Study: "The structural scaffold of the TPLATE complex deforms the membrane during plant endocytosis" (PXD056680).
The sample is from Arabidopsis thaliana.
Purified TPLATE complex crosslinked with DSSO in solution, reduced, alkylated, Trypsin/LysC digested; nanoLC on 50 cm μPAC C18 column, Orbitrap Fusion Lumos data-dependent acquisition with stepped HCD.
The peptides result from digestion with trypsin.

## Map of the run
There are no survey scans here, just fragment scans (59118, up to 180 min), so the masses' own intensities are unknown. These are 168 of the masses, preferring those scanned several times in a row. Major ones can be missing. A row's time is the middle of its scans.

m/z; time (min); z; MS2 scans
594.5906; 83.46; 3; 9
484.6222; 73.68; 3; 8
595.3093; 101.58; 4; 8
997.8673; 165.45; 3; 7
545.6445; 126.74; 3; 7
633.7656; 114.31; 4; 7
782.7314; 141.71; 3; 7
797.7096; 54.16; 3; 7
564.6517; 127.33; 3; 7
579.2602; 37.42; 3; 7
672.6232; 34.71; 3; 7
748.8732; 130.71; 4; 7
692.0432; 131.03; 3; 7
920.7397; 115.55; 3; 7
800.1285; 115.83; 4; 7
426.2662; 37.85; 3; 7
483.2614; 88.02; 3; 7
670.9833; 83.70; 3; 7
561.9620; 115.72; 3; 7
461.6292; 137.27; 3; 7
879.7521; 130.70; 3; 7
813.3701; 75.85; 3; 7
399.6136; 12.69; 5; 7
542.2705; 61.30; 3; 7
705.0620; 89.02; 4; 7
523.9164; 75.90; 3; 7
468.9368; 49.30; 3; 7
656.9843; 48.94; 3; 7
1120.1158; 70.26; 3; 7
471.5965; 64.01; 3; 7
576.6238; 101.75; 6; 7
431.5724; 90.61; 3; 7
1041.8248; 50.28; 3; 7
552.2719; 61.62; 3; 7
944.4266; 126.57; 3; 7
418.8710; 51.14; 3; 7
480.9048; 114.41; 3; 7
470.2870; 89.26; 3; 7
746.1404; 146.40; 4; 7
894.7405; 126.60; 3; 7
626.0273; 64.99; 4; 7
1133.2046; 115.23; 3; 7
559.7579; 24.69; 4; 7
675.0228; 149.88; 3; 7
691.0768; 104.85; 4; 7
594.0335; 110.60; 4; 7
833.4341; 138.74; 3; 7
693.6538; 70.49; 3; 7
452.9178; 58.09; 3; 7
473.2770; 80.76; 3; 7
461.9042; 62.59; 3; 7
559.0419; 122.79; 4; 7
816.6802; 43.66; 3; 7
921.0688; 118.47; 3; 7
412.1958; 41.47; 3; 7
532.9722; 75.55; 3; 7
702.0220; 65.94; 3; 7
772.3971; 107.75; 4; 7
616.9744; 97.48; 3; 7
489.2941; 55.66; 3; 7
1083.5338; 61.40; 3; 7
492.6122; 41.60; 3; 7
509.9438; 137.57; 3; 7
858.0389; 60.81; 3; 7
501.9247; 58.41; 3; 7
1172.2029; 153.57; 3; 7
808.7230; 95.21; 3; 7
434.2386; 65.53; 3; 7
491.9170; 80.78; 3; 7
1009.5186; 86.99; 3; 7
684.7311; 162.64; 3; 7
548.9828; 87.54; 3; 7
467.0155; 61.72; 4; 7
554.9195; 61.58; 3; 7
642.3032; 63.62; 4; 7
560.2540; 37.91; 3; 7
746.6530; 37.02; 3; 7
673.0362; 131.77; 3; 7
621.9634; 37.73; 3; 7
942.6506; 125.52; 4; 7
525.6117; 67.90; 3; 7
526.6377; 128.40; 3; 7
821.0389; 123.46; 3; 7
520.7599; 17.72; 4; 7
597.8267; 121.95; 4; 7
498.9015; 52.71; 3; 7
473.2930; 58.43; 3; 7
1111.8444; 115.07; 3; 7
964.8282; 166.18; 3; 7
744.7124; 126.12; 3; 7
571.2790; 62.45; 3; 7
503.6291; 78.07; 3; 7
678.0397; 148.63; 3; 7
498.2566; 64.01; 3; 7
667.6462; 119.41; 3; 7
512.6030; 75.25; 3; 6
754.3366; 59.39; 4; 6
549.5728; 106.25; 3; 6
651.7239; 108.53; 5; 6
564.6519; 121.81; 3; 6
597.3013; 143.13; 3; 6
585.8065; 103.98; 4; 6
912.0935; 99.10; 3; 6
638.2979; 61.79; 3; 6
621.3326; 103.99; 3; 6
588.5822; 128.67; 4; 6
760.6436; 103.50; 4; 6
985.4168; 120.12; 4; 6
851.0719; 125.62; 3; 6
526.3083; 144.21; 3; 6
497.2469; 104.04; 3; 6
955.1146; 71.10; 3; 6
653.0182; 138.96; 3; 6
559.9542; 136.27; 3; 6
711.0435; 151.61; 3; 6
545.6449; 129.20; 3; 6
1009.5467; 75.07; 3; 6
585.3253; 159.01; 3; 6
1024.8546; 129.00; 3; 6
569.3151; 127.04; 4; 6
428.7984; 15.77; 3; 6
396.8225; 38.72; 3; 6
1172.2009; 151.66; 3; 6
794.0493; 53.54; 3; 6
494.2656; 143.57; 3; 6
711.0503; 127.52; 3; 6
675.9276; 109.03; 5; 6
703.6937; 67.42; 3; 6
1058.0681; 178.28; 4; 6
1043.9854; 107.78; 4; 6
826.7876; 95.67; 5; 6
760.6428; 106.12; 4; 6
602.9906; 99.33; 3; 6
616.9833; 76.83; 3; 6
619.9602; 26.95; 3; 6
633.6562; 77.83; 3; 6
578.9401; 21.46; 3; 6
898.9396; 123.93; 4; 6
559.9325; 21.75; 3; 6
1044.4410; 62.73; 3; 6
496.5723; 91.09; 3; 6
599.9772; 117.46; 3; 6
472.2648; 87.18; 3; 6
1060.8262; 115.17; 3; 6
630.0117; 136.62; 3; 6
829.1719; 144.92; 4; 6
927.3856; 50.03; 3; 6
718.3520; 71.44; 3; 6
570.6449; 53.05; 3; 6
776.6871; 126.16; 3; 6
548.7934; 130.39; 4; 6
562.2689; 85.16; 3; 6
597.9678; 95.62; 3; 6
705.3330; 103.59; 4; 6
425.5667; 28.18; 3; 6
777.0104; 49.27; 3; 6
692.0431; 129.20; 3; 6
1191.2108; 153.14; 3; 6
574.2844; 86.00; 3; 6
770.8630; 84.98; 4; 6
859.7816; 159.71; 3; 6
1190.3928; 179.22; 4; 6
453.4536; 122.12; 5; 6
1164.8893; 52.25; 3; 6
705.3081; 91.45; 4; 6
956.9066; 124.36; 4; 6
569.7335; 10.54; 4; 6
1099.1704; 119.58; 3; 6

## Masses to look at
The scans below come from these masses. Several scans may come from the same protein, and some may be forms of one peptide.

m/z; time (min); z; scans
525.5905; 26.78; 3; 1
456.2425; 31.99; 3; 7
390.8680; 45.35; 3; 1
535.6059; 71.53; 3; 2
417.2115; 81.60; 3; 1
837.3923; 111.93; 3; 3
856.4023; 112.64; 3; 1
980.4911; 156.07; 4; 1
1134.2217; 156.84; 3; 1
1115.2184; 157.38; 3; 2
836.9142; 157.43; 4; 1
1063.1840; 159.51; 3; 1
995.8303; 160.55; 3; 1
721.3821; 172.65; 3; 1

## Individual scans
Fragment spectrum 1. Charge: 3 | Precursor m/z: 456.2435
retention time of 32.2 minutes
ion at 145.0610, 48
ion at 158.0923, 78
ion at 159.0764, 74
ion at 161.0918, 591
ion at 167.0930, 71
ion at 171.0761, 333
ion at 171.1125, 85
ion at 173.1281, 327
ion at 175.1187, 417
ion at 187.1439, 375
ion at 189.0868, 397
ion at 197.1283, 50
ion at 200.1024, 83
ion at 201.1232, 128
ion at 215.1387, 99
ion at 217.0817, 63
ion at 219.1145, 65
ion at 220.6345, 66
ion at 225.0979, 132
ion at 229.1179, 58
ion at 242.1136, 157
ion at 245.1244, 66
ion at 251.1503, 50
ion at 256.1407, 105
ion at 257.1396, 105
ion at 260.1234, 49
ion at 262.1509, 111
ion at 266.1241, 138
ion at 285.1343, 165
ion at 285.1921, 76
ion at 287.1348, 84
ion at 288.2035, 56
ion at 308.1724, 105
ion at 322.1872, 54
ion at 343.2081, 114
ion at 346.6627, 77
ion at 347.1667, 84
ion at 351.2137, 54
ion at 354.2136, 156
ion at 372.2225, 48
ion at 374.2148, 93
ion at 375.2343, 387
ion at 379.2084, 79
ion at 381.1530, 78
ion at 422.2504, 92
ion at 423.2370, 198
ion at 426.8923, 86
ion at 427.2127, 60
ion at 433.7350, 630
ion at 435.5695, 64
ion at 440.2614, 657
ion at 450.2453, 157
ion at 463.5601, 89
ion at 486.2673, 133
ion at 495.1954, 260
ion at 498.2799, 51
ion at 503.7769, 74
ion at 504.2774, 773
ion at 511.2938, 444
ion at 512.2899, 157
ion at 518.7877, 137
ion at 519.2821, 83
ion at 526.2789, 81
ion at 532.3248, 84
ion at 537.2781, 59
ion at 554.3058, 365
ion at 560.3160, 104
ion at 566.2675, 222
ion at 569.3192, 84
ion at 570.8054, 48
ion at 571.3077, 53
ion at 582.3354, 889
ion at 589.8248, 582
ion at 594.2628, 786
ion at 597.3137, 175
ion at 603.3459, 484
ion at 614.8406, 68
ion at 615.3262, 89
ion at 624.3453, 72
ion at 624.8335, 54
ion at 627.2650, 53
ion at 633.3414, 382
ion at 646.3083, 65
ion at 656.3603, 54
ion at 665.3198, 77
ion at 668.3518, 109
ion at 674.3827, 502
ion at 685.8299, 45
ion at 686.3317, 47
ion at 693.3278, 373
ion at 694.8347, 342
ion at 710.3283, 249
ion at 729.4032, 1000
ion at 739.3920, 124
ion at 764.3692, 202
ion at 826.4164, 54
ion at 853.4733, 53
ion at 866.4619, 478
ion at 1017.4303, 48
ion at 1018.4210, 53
Interpreted peaks: -
Likeliest peptide: no reliable match

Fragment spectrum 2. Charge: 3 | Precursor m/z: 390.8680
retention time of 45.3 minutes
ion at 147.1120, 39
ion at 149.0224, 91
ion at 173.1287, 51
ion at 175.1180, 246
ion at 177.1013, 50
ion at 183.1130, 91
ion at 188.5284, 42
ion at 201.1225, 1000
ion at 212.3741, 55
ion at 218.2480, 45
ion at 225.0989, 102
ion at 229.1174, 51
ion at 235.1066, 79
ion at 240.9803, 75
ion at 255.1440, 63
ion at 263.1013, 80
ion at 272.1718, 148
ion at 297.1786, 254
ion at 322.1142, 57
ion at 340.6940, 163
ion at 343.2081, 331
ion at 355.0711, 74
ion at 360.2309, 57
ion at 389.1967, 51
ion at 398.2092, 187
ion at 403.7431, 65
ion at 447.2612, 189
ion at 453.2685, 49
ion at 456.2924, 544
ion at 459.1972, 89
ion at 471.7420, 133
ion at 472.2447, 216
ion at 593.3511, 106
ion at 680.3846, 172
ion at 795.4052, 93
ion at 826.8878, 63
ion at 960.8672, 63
Interpreted peaks:
175.12	y1
201.12	a2
225.10	SH internal
229.12	b2
235.11	FD-CO internal
255.14	y2-NH3
263.10	FD internal
272.17	y2
297.18	y5++
340.69	y6++
343.21	y3
398.21	y7++
456.29	y4
471.74	y8++
593.35	y5
680.38	y6
795.41	y7
Likeliest peptide: DLFDSHLAPR [firm, 99%]
From: RNA-binding (RRM/RBD/RNP motifs) family protein (At3g21100, A0A1I9LQK5)

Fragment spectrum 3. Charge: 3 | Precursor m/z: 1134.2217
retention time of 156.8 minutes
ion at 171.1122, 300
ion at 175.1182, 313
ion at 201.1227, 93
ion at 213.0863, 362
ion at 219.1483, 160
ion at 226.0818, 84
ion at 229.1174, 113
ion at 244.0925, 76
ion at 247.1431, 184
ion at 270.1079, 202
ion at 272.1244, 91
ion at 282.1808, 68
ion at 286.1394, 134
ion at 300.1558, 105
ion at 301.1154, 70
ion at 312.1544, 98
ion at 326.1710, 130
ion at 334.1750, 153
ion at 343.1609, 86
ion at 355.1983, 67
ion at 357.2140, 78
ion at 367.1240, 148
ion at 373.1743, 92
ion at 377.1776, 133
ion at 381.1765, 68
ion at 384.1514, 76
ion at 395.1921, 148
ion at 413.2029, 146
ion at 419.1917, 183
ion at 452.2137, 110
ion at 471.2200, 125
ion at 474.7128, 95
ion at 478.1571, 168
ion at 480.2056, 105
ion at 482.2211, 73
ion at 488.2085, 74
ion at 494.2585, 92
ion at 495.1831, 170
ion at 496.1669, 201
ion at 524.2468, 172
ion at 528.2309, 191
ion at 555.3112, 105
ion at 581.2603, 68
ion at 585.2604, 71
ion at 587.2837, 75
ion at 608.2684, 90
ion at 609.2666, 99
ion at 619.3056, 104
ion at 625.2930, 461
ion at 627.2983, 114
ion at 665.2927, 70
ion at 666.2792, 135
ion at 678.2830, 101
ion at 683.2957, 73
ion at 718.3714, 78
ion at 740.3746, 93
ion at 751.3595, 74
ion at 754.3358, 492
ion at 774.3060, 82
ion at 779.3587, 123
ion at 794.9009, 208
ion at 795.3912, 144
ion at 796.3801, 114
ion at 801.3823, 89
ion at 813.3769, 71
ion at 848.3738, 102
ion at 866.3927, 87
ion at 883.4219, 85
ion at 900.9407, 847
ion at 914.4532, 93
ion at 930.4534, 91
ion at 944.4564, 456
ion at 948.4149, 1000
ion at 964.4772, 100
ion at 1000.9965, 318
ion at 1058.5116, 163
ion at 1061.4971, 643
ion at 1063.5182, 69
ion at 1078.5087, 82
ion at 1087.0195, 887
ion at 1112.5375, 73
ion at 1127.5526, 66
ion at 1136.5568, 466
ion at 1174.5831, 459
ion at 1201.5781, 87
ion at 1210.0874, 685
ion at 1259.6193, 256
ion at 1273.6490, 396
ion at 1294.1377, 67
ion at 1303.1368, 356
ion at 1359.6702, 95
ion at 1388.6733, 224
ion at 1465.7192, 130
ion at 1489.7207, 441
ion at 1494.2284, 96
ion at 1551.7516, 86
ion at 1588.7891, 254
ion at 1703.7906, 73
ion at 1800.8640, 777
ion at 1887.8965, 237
Interpreted peaks:
171.11	b2
175.12	y1
201.12	LS internal
213.09	PD internal
219.15	VF-CO internal
226.08	EN-H2O internal
229.12	VE internal
244.09	EN internal
247.14	VF internal
270.11	GPD internal
272.12	VGD internal
286.14	GDL internal
300.16	b3
301.12	ENG internal
312.15	PDV internal
326.17	PDL internal
334.18	SVF internal
343.16	VEN internal
377.18	y3
384.15	NGPD internal
413.20	PDLS internal
419.19	FVGD internal
471.22	b5
474.71	y7++
524.25	y4
528.23	PDVTD internal
608.27	y5-NH3
625.29	y5
627.30	PDVTDV internal
665.29	b7-H2O
666.28	b7-NH3
683.30	b7
754.34	y6
779.36	b8-NH3
794.90	y13++
796.38	b8
866.39	b9-NH3
883.42	b9
900.94	y15++
944.46	y16++
948.41	y7
964.48	b10-H2O
1001.00	y17++
1058.51	y18++
1061.50	y8
1078.51	y19-NH3++
1087.02	y19++
1127.55	y20-H2O++
1136.56	y20++
1174.58	y9
1201.58	y21-NH3++
1210.09	y21++
1259.62	y22++
1273.65	y10
1294.14	y23-H2O++
1303.14	y23++
1359.67	y24++
1388.67	y11
1465.72	y26++
1489.72	y12
1494.23	y27++
1588.79	y13
1800.86	y15
1887.90	y16
Likeliest peptide: AVENGPDLSVFVGDLSPDVTDVLLH(cam)ETFSDR [good, 90%]
From: Polyadenylate-binding protein RBP47B (RBP47B, Q0WW84)

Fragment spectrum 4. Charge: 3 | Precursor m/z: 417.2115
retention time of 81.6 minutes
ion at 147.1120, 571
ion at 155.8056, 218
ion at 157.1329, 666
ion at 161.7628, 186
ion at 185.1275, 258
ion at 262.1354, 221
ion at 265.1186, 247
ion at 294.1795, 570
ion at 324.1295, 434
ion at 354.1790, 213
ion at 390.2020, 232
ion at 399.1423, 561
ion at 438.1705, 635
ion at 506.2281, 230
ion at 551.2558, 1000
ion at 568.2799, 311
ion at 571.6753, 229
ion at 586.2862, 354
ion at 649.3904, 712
Interpreted peaks:
147.11	y1
294.18	y2
324.13	b3
438.17	b4
551.26	b5
568.28	y4-H2O
586.29	y4
Likeliest peptide: DAHNLLEYFK [firm, 99%]
From: Protein FAR1-RELATED SEQUENCE 3 (FRS3, Q9ZVC9)

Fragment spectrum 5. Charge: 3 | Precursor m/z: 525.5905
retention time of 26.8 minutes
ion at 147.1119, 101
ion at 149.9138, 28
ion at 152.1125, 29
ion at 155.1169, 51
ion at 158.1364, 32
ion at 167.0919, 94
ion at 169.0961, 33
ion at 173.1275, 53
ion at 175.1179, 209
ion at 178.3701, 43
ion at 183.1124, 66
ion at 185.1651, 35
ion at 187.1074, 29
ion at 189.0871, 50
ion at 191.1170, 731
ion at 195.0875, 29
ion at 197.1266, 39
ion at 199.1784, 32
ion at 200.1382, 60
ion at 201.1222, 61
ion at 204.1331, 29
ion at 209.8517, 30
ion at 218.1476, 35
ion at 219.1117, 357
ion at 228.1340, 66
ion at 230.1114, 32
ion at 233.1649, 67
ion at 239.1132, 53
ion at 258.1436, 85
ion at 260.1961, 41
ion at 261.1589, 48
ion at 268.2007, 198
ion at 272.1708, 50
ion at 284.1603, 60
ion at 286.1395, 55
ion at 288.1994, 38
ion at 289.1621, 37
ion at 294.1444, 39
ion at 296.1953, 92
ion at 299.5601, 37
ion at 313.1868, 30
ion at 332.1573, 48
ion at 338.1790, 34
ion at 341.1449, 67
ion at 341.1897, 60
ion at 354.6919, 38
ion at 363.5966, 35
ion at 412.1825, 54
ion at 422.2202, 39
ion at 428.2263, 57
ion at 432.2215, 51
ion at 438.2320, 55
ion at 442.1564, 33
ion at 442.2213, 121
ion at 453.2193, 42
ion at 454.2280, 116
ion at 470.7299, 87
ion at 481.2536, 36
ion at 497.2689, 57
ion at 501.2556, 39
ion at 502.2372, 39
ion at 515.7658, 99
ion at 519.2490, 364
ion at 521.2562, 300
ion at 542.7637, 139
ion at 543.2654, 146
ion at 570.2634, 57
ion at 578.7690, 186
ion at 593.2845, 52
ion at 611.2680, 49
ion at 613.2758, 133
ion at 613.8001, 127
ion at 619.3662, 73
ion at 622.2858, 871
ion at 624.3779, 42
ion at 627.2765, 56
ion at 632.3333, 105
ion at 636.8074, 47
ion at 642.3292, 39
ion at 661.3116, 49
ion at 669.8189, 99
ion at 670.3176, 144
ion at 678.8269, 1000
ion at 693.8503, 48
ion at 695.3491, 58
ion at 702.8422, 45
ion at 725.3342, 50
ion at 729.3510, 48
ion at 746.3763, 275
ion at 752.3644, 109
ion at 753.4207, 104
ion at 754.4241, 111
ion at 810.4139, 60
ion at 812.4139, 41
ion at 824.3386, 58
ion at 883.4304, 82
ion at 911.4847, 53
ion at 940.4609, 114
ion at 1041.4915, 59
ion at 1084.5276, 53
Interpreted peaks:
167.09	GH-CO internal
173.13	LS-CO internal
175.12	y1
183.11	LS-H2O internal
191.12	a2
195.09	GH internal
200.14	NI-CO internal
201.12	LS internal
219.11	b2
228.13	NI internal
233.16	FL-CO internal
261.16	FL internal
432.22	y3
442.22	y7++
470.73	y8++
519.25	y4
521.26	y9++
570.26	y10-NH3++
578.77	y10++
613.28	y11-H2O++
622.29	y11++
632.33	y5
669.82	y12-H2O++
670.32	y12-NH3++
678.83	y12++
729.35	y6-NH3
746.38	y6
752.36	y13++
883.43	y7
940.46	y8
1041.49	y9
Likeliest peptide: AFLSDTGHNISQER [firm, 99%]
From: RNA-binding (RRM/RBD/RNP motifs) family protein (At3g21100, A0A1I9LQK5)

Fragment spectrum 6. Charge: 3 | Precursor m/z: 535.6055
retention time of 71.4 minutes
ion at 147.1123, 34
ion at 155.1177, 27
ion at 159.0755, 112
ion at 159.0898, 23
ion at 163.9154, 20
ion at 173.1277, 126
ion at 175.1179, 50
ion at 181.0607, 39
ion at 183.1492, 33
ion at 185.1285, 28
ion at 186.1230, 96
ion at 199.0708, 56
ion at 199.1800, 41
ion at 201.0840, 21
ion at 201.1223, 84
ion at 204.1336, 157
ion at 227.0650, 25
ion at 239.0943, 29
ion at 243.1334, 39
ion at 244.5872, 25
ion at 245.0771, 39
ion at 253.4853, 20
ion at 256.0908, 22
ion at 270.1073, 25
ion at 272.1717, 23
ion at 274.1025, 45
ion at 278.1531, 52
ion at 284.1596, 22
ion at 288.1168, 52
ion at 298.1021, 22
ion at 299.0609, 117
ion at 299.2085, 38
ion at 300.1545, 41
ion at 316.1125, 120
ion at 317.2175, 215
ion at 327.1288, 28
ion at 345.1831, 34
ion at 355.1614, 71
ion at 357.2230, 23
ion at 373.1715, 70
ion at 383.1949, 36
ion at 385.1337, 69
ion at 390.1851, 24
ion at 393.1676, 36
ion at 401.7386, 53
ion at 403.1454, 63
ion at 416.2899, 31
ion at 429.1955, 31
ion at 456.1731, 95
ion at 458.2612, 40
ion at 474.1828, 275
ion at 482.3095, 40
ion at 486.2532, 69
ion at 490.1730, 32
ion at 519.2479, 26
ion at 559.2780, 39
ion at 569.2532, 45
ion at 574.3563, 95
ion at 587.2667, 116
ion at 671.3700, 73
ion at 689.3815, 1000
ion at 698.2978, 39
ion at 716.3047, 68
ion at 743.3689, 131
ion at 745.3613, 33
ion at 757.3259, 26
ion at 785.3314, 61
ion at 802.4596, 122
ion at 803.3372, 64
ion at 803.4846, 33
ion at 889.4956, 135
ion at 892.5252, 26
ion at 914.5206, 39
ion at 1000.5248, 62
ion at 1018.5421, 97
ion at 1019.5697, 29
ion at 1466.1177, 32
Interpreted peaks:
147.11	y1
159.08	b2
173.13	SL-CO internal
185.13	AI internal
186.12	y2-H2O
201.12	SL internal
204.13	y2
227.07	ED-H2O internal
243.13	IE internal
245.08	ED internal
256.09	N(deam)GT-H2O internal
270.11	b3-H2O
274.10	N(deam)GT internal
288.12	b3
298.10	AED-H2O internal
299.21	y3-H2O
300.15	DAI internal
316.11	AED internal
317.22	y3
373.17	SLN(deam)G internal
385.13	b4-H2O
401.74	y8++
403.15	b4
416.29	y4
429.20	EDAI internal
456.17	b5-H2O
474.18	b5
569.25	b6-H2O
574.36	y6
587.27	b6
671.37	y7-H2O
689.38	y7
698.30	b7-H2O
716.30	b7
785.33	b8-H2O
802.46	y8
803.34	b8
889.50	y9
1000.52	y10-H2O
1018.54	y10
Likeliest peptide: SAEDAIESLN(deam)GTVIGK [firm, 99%]
From: Polyadenylate-binding protein RBP47B (RBP47B, Q0WW84)

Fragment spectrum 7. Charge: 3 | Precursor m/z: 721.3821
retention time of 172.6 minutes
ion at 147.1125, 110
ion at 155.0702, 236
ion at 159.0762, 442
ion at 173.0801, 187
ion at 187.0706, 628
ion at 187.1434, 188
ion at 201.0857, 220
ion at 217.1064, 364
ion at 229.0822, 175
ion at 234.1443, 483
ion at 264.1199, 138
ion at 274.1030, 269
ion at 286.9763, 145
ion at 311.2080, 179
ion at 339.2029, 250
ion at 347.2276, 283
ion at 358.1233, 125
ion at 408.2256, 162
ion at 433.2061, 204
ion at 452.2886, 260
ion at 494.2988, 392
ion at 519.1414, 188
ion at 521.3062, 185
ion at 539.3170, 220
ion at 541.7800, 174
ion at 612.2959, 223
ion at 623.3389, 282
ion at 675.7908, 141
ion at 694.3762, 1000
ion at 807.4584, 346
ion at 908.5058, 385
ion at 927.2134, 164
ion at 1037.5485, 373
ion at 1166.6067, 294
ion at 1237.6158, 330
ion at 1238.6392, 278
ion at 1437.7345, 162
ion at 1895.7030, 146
Interpreted peaks:
147.11	y1
159.08	a2
187.07	b2
201.09	AE internal
234.14	y2
274.10	b3
339.20	PAGL internal
347.23	y3
452.29	PAGLL internal
494.30	y4
539.32	PAGLLS internal
612.30	b7
623.34	y5
694.38	y6
807.46	y7
908.51	y8
1037.55	y9
1437.73	y13
Likeliest peptide: DASPAGLLSIAEETLAEFLSK [firm, 99%]
From: Homeobox-leucine zipper protein ATHB-15 (ATHB-15, Q9ZU11)

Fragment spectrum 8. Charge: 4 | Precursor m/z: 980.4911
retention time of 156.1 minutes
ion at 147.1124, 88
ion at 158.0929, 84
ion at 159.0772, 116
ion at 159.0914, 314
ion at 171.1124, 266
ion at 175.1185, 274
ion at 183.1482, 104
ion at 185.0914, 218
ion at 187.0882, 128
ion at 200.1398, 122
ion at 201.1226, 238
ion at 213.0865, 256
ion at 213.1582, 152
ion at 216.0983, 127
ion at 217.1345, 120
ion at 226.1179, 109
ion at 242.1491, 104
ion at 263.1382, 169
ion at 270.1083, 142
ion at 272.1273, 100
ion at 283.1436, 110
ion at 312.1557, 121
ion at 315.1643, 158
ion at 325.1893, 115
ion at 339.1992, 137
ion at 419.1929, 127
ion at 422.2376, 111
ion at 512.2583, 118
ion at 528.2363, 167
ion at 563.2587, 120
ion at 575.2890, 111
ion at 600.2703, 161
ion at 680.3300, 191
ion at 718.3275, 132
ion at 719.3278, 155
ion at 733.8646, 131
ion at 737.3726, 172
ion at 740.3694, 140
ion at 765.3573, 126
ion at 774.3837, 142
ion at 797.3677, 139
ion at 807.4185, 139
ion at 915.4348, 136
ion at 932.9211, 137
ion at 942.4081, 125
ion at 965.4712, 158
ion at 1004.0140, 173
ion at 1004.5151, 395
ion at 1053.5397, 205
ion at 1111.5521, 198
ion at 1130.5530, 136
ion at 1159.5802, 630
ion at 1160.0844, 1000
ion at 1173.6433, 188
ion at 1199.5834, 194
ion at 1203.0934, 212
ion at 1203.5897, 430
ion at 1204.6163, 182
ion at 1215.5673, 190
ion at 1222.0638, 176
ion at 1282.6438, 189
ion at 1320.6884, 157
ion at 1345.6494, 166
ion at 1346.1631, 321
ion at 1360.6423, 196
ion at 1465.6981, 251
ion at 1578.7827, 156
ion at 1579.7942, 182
Interpreted peaks:
147.11	y1
171.11	b2
270.11	N(deam)GP internal
312.16	PDV internal
419.19	FVGD internal
797.37	b8
965.47	b10-H2O
1004.01	y17++
1004.52	y17++ iso1
1053.54	y18++
1130.55	b11
1159.58	y20++
1160.08	y20++ iso1
1199.58	y10
1203.09	y21++
1203.59	y21++ iso1
1345.65	y24++
1360.64	b26++
1465.70	y12
1578.78	y13
1579.79	y13 iso1
Likeliest peptide: AVEN(deam)GPDLSVFVGDLSPDVTDVLLHETFSDRYPSVK [fair, 65%] or AVENGPDLSVFVGDLSPDVTDVLLHETFSDRYPSVK via the M+1 peak [speculative, 10%] or none of these [speculative, 25%]
A deamidated peptide is hard to tell from a heavier isotope of the unmodified one.
From: Polyadenylate-binding protein RBP47B (RBP47B, Q0WW84), if the peptide is right

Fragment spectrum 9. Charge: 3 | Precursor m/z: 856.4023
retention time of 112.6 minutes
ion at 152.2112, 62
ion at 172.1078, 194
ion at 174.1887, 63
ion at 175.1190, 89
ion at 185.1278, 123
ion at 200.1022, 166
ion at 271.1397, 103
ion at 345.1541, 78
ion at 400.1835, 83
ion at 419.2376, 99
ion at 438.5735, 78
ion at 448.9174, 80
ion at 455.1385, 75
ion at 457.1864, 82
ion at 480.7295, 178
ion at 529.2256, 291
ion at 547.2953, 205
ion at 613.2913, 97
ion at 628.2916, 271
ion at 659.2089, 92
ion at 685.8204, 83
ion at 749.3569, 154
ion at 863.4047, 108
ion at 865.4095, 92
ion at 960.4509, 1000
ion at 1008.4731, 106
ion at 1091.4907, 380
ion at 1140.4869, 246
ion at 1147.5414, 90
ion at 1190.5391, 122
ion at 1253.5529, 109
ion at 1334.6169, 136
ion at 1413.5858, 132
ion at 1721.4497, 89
Interpreted peaks:
172.11	a2
175.12	y1
200.10	b2
271.14	b3
400.18	b4
419.24	y3
480.73	y8++
529.23	b5
547.30	y4
628.29	b6
749.36	y6
863.40	y7
960.45	y8
1091.49	y9
1334.62	y12
Likeliest peptide: (cam)-AAAEEVLQNYSGSVMPNSDQPFR [fair, 70%] or none of these [speculative, 30%]
From: Polyadenylate-binding protein RBP47B (RBP47B, Q0WW84), if the peptide is right

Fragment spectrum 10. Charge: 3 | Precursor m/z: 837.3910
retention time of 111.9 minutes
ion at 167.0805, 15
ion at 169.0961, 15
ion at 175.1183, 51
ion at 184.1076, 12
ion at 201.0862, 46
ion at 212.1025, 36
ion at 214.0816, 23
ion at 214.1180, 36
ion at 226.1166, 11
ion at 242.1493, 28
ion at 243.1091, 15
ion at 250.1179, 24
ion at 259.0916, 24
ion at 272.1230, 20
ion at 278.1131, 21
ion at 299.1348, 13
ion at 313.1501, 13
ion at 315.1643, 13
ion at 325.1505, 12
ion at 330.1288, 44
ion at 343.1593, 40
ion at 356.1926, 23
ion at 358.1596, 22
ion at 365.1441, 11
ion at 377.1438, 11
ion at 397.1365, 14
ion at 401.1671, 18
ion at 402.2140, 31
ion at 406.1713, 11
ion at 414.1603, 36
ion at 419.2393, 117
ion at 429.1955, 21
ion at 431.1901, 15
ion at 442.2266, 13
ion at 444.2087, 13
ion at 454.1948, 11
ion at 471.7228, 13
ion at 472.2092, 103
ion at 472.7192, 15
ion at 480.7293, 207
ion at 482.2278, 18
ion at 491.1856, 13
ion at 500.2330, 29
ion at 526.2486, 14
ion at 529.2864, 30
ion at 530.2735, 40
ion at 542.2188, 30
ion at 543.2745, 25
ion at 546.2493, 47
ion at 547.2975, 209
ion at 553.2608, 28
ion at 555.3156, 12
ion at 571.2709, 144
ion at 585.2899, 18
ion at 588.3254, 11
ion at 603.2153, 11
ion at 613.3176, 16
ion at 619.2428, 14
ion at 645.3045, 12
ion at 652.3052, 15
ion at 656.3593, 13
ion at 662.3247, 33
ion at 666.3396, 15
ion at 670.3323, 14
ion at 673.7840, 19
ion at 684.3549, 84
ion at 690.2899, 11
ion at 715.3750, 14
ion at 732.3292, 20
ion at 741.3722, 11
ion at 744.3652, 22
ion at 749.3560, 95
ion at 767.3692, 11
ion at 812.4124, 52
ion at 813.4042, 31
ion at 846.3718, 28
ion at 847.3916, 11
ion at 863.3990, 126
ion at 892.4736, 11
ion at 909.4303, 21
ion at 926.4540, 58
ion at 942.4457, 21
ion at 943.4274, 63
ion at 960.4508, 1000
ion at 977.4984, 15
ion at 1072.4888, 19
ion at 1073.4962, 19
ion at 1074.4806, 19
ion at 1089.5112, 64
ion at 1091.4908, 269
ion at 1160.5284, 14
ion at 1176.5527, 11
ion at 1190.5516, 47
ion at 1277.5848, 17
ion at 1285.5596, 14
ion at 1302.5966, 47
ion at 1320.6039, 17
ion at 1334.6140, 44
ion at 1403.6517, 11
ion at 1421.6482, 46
Interpreted peaks:
175.12	y1
184.11	PN-CO internal
201.09	AE internal
212.10	PN internal
214.12	b3
226.12	QP internal
242.15	LQ internal
243.11	QN internal
250.12	NY-CO internal
259.09	EE internal
272.12	AAE internal
278.11	NY internal
299.13	PNS internal
315.16	a4
325.15	b4-H2O
330.13	AEE internal
343.16	b4
356.19	LQN internal
358.16	EEV internal
365.14	NYS internal
401.17	AAEE internal
402.21	y3-NH3
406.17	QNY internal
414.16	PNSD internal
419.24	y3
429.20	AEEV internal
454.19	b5-H2O
471.72	y8-H2O++
480.73	y8++
529.29	y4-H2O
530.27	y4-NH3
542.22	PNSDQ internal
543.27	a6
546.25	y9++
547.30	y4
553.26	b6-H2O
571.27	b6
656.36	a7
662.32	y5
666.34	b7-H2O
684.35	b7
732.33	y6-NH3
749.36	y6
812.41	b8
846.37	y7-NH3
863.40	y7
909.43	b9-NH3
926.45	b9
942.45	y8-H2O
943.43	y8-NH3
960.45	y8
1072.49	b10-NH3
1073.50	b10-NH3 iso1
1089.51	b10
1091.49	y9
1176.55	b11
1190.55	y10
1277.58	y11
1302.60	b13-H2O
1320.60	b13
1334.61	y12
1421.65	y13
Likeliest peptide: AAAEEVLQNYSGSVMPNSDQPFR [firm, 99%]
From: Polyadenylate-binding protein RBP47B (RBP47B, Q0WW84)

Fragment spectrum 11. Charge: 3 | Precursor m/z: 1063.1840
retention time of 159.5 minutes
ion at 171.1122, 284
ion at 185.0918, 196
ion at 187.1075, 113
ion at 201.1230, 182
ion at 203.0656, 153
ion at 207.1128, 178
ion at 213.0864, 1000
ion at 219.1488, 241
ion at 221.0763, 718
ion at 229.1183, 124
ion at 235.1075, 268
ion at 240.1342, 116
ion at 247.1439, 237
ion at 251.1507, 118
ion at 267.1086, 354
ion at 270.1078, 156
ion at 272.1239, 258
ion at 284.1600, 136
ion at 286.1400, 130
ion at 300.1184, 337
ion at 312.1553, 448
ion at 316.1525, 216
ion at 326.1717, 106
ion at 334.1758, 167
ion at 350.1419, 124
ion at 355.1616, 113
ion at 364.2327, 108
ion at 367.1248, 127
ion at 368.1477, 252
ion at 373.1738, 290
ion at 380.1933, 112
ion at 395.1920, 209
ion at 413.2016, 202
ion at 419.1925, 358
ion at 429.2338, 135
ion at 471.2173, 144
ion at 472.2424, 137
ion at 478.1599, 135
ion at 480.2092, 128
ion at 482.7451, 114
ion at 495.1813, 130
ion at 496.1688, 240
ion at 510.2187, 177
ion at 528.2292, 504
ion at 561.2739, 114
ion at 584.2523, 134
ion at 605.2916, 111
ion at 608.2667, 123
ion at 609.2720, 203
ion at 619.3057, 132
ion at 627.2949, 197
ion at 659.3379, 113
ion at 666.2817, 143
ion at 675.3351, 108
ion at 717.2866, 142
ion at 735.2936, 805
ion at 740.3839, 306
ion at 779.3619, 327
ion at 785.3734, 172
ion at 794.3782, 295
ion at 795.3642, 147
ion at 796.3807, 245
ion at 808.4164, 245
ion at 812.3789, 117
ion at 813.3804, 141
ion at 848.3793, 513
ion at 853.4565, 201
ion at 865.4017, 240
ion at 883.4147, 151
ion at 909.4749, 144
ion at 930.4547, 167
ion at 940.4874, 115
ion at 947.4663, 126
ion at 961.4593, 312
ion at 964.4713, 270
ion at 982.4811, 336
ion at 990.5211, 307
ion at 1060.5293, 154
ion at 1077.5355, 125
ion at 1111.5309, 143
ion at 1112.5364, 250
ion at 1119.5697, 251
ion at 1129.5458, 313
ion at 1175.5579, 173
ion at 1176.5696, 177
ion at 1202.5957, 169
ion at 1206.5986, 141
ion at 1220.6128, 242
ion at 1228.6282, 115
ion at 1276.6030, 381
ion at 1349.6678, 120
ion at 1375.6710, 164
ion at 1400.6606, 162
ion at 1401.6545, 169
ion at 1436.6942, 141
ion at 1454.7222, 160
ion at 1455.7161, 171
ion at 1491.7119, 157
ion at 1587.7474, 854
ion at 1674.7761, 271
Against scan 3, this peptide measures about 213.11 Da lighter. Shared peaks include scan 3's b2, b5, b8 and b9. Shifted by that mass: scan 3's y7 to 735.29 (y6 here), y8 to 848.38 (y7 here), y9 to 961.46 (y8 here), y10 to 1060.53 (y9 here), y11 to 1175.56 (y10 here).
Interpreted peaks:
171.11	b2
203.07	y2-H2O
221.08	y2
270.11	GPD internal
272.12	VGD internal
286.14	GDL internal
300.12	SPD internal
312.16	PDV internal
326.17	PDL internal
334.18	SVF internal
364.23	LLH internal
368.15	y3
373.17	GDLS internal
380.19	LHE internal
413.20	PDLS internal
419.19	FVGD internal
429.23	TDVL internal
471.22	b5
528.23	PDVTD internal
627.29	PDVTDV internal
659.34	PDLSVF internal
717.29	y6-H2O
735.29	y6
779.36	b8-NH3
785.37	y14-H2O++
794.38	y14++
796.38	b8
848.38	y7
865.40	b9-H2O
883.41	b9
961.46	y8
964.47	b10-H2O
982.48	b10
1060.53	y9
1111.53	b11-H2O
1129.55	b11
1175.56	y10
1176.57	y10 iso1
1228.63	b12
1276.60	y11
1375.67	y12
1400.66	b14
1401.65	b14 iso1
1587.75	y14
1674.78	y15
Likeliest peptide: AVENGPDLSVFVGDLSPDVTDVLLHETFSD [firm, 99%]
From: Polyadenylate-binding protein RBP47B (RBP47B, Q0WW84)

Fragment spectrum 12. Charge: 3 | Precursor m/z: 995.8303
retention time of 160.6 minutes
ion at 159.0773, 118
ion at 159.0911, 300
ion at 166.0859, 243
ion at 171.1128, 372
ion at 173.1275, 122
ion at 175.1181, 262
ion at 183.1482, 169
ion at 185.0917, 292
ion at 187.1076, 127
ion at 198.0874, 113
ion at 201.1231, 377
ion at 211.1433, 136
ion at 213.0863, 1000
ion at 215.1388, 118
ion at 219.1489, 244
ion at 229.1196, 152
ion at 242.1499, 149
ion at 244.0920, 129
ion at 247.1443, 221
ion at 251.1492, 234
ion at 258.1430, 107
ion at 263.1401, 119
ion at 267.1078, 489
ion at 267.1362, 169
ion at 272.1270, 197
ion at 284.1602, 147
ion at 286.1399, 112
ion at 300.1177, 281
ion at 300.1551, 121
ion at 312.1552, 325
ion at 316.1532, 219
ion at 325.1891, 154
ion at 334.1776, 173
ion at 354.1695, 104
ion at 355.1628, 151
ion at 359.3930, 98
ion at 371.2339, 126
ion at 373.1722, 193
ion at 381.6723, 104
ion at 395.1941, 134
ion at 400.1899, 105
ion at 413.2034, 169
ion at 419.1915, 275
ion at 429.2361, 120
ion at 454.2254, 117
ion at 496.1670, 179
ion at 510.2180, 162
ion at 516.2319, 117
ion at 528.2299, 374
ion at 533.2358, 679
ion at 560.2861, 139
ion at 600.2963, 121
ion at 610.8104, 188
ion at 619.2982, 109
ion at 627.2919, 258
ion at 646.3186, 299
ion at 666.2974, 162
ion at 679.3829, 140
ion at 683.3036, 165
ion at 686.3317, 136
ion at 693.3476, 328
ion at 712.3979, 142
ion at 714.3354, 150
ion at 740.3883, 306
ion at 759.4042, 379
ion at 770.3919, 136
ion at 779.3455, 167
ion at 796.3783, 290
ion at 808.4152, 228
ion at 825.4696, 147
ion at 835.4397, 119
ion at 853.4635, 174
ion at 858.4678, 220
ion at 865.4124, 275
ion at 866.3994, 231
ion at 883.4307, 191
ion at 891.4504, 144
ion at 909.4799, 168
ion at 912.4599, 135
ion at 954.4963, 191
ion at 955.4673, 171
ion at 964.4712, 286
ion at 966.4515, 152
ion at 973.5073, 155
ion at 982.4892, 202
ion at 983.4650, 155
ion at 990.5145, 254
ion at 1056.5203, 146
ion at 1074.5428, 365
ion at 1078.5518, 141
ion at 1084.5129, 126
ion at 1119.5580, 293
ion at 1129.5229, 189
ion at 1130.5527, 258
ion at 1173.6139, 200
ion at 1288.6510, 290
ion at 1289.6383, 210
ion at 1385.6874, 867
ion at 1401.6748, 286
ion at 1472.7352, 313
Relative to scan 11, this peptide measures about 202.06 Da lighter. The peaks in common include that scan's b2, b8, b9 and b10. Shifted by that mass: that scan's y3 to 166.09 (y1 here), y6 to 533.24 (y4 here), y7 to 646.32 (y5 here), y8 to 759.40 (y6 here), y9 to 858.47 (y7 here).
Interpreted peaks:
166.09	y1
171.11	b2
267.14	y2
286.14	GDL internal
300.12	SPD internal
300.16	b3
312.16	PDV internal
316.15	DLS internal
334.18	SVF internal
373.17	GDLS internal
413.20	PDLS internal
419.19	FVGD internal
429.24	TDVL internal
528.23	PDVTD internal
533.24	y4
646.32	y5
683.30	b7
693.35	y12++
759.40	y6
779.35	b8-NH3
796.38	b8
858.47	y7
865.41	b9-H2O
866.40	b9-NH3
883.43	b9
964.47	b10-H2O
973.51	y8
982.49	b10
1056.52	y9-H2O
1074.54	y9
1173.61	y10
1288.65	y11
1385.69	y12
1401.67	b27-H2O++
1472.74	y13
Likeliest peptide: AVENGPDLSVFVGDLSPDVTDVLLHETF [firm, 99%]
From: Polyadenylate-binding protein RBP47B (RBP47B, Q0WW84)

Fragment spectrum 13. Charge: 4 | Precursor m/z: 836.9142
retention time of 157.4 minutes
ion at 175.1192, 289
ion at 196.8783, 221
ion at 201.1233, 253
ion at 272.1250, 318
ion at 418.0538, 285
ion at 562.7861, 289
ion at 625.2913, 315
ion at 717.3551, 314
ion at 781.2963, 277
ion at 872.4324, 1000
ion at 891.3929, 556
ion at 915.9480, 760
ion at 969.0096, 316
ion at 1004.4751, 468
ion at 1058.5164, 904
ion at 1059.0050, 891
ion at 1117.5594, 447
Interpreted peaks:
175.12	y1
201.12	LS internal
272.13	VGD internal
625.29	y5
872.43	y15++
891.39	y7
915.95	y16++
1004.48	y8
1058.52	y19++
1117.56	y9
Likeliest peptide: AVENGPDLSVFVGDLSPDVTDVLLHETFSDR via the M+1 peak [fair, 75%] or AVEN(deam)GPDLSVFVGDLSPDVTDVLLHETFSDR [speculative, 10%]
A deamidated peptide is hard to tell from a heavier isotope of the unmodified one.
From: Polyadenylate-binding protein RBP47B (RBP47B, Q0WW84)

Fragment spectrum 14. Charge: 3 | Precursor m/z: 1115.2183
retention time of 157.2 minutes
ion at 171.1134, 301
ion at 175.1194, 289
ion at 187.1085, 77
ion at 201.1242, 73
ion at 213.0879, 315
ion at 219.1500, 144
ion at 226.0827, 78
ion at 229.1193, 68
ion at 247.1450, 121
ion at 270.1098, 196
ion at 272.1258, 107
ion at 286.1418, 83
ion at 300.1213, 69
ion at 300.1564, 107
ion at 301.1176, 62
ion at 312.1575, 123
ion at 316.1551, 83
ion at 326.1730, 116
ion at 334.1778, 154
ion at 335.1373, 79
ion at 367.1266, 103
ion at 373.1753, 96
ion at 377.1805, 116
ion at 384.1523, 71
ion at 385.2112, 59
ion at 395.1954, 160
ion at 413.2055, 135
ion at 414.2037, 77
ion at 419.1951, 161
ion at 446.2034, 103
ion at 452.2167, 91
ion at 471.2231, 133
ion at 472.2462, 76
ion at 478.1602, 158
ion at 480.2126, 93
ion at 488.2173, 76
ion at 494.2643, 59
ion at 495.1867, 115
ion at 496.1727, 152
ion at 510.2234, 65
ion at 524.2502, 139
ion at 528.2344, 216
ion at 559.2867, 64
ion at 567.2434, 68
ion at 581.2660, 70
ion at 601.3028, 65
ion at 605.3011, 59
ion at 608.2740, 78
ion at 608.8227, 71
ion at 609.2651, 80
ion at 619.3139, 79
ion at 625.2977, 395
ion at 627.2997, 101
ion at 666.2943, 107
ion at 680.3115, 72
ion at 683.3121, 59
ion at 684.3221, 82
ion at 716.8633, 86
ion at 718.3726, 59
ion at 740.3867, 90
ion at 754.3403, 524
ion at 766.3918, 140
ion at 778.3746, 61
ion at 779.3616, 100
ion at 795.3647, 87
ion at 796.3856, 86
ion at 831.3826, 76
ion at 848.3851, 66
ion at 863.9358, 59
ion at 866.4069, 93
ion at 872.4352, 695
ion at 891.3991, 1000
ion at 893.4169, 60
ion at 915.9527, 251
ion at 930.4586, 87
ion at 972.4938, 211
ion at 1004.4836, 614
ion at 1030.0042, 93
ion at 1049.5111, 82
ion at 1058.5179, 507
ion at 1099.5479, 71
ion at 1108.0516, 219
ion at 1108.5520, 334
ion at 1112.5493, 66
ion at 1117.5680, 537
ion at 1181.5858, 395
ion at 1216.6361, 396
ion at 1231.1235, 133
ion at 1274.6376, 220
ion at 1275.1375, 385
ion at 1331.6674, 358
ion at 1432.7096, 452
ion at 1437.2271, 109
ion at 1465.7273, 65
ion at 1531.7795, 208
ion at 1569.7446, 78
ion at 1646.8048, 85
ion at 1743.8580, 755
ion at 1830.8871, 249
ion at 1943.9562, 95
Compared with scan 3, the neutral mass is about 57.01 Da lighter. Shared peaks include scan 3's b3, b5, b8, y1, y3, y4, y5 and y6. Moved by the same mass, divided by the ion's charge: scan 3's y7 to 891.40, y7++ to 446.20, y8 to 1004.48, y9 to 1117.57, y10 to 1216.64.
Interpreted peaks:
171.11	b2
175.12	y1
187.11	SV internal
201.12	LS internal
213.09	PD internal
219.15	VF-CO internal
229.12	VE internal
247.15	VF internal
270.11	GPD internal
272.13	VGD internal
286.14	GDL internal
300.12	SPD internal
300.16	b3
301.12	ENG internal
312.16	PDV internal
326.17	PDL internal
334.18	SVF internal
373.18	GDLS internal
377.18	y3
384.15	NGPD internal
385.21	VGDL internal
413.21	PDLS internal
414.20	b4
419.20	FVGD internal
446.20	y7++
471.22	b5
524.25	y4
528.23	PDVTD internal
559.29	y9++
608.27	y5-NH3
608.82	y10++
625.30	y5
627.30	PDVTDV internal
716.86	y12++
754.34	y6
766.39	y13++
778.37	b8-H2O
779.36	b8-NH3
796.39	b8
872.44	y15++
891.40	y7
915.95	y16++
972.49	y17++
1004.48	y8
1030.00	y18++
1049.51	y19-H2O++
1058.52	y19++
1099.55	y9-H2O
1108.05	y20++
1108.55	y20++ iso1
1117.57	y9
1181.59	y21++
1216.64	y10
1231.12	y22++
1274.64	y23++
1275.14	y23++ iso1
1331.67	y11
1432.71	y12
1437.23	y26++
1465.73	y27++
1531.78	y13
1646.80	y14
1743.86	y15
1830.89	y16
Likeliest peptide: AVENGPDLSVFVGDLSPDVTDVLLHETFSDR [firm, 99%]
From: Polyadenylate-binding protein RBP47B (RBP47B, Q0WW84)

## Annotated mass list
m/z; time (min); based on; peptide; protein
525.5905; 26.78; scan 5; AFLSDTGHNISQER; RNA-binding (RRM/RBD/RNP motifs) family protein (A0A1I9LQK5)
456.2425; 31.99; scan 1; not assigned; -
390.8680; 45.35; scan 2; DLFDSHLAPR; RNA-binding (RRM/RBD/RNP motifs) family protein (A0A1I9LQK5)
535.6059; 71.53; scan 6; SAEDAIESLN(deam)GTVIGK; RBP47B
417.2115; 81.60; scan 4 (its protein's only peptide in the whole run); DAHNLLEYFK; FRS3 (rests on one peptide)
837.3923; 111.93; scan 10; AAAEEVLQNYSGSVMPNSDQPFR; RBP47B
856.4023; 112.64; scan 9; (cam)-AAAEEVLQNYSGSVMPNSDQPFR (uncertain); RBP47B, if the peptide is right
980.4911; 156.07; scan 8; AVEN(deam)GPDLSVFVGDLSPDVTDVLLHETFSDRYPSVK (uncertain); RBP47B, if the peptide is right
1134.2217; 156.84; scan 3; AVENGPDLSVFVGDLSPDVTDVLLH(cam)ETFSDR; RBP47B
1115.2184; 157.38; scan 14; AVENGPDLSVFVGDLSPDVTDVLLHETFSDR; RBP47B
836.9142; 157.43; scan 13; AVENGPDLSVFVGDLSPDVTDVLLHETFSDR via the M+1 peak (uncertain); RBP47B
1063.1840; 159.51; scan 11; AVENGPDLSVFVGDLSPDVTDVLLHETFSD; RBP47B
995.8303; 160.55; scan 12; AVENGPDLSVFVGDLSPDVTDVLLHETF; RBP47B
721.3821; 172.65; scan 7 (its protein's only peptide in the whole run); DASPAGLLSIAEETLAEFLSK; ATHB-15 (rests on one peptide)

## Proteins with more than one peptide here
- Scans 2 and 5: 2 peptides of RNA-binding (RRM/RBD/RNP motifs) family protein (At3g21100, A0A1I9LQK5). These scans cover residues 429-438 and 530-543 of its 603 residues.
- Scans 3, 6, 10, 11, 12, 13 and 14: 5 peptides of Polyadenylate-binding protein RBP47B (RBP47B, Q0WW84). These scans cover residues 160-182, 195-225 and 368-383 of its 435 residues. Scans 8 and 9 may belong here too.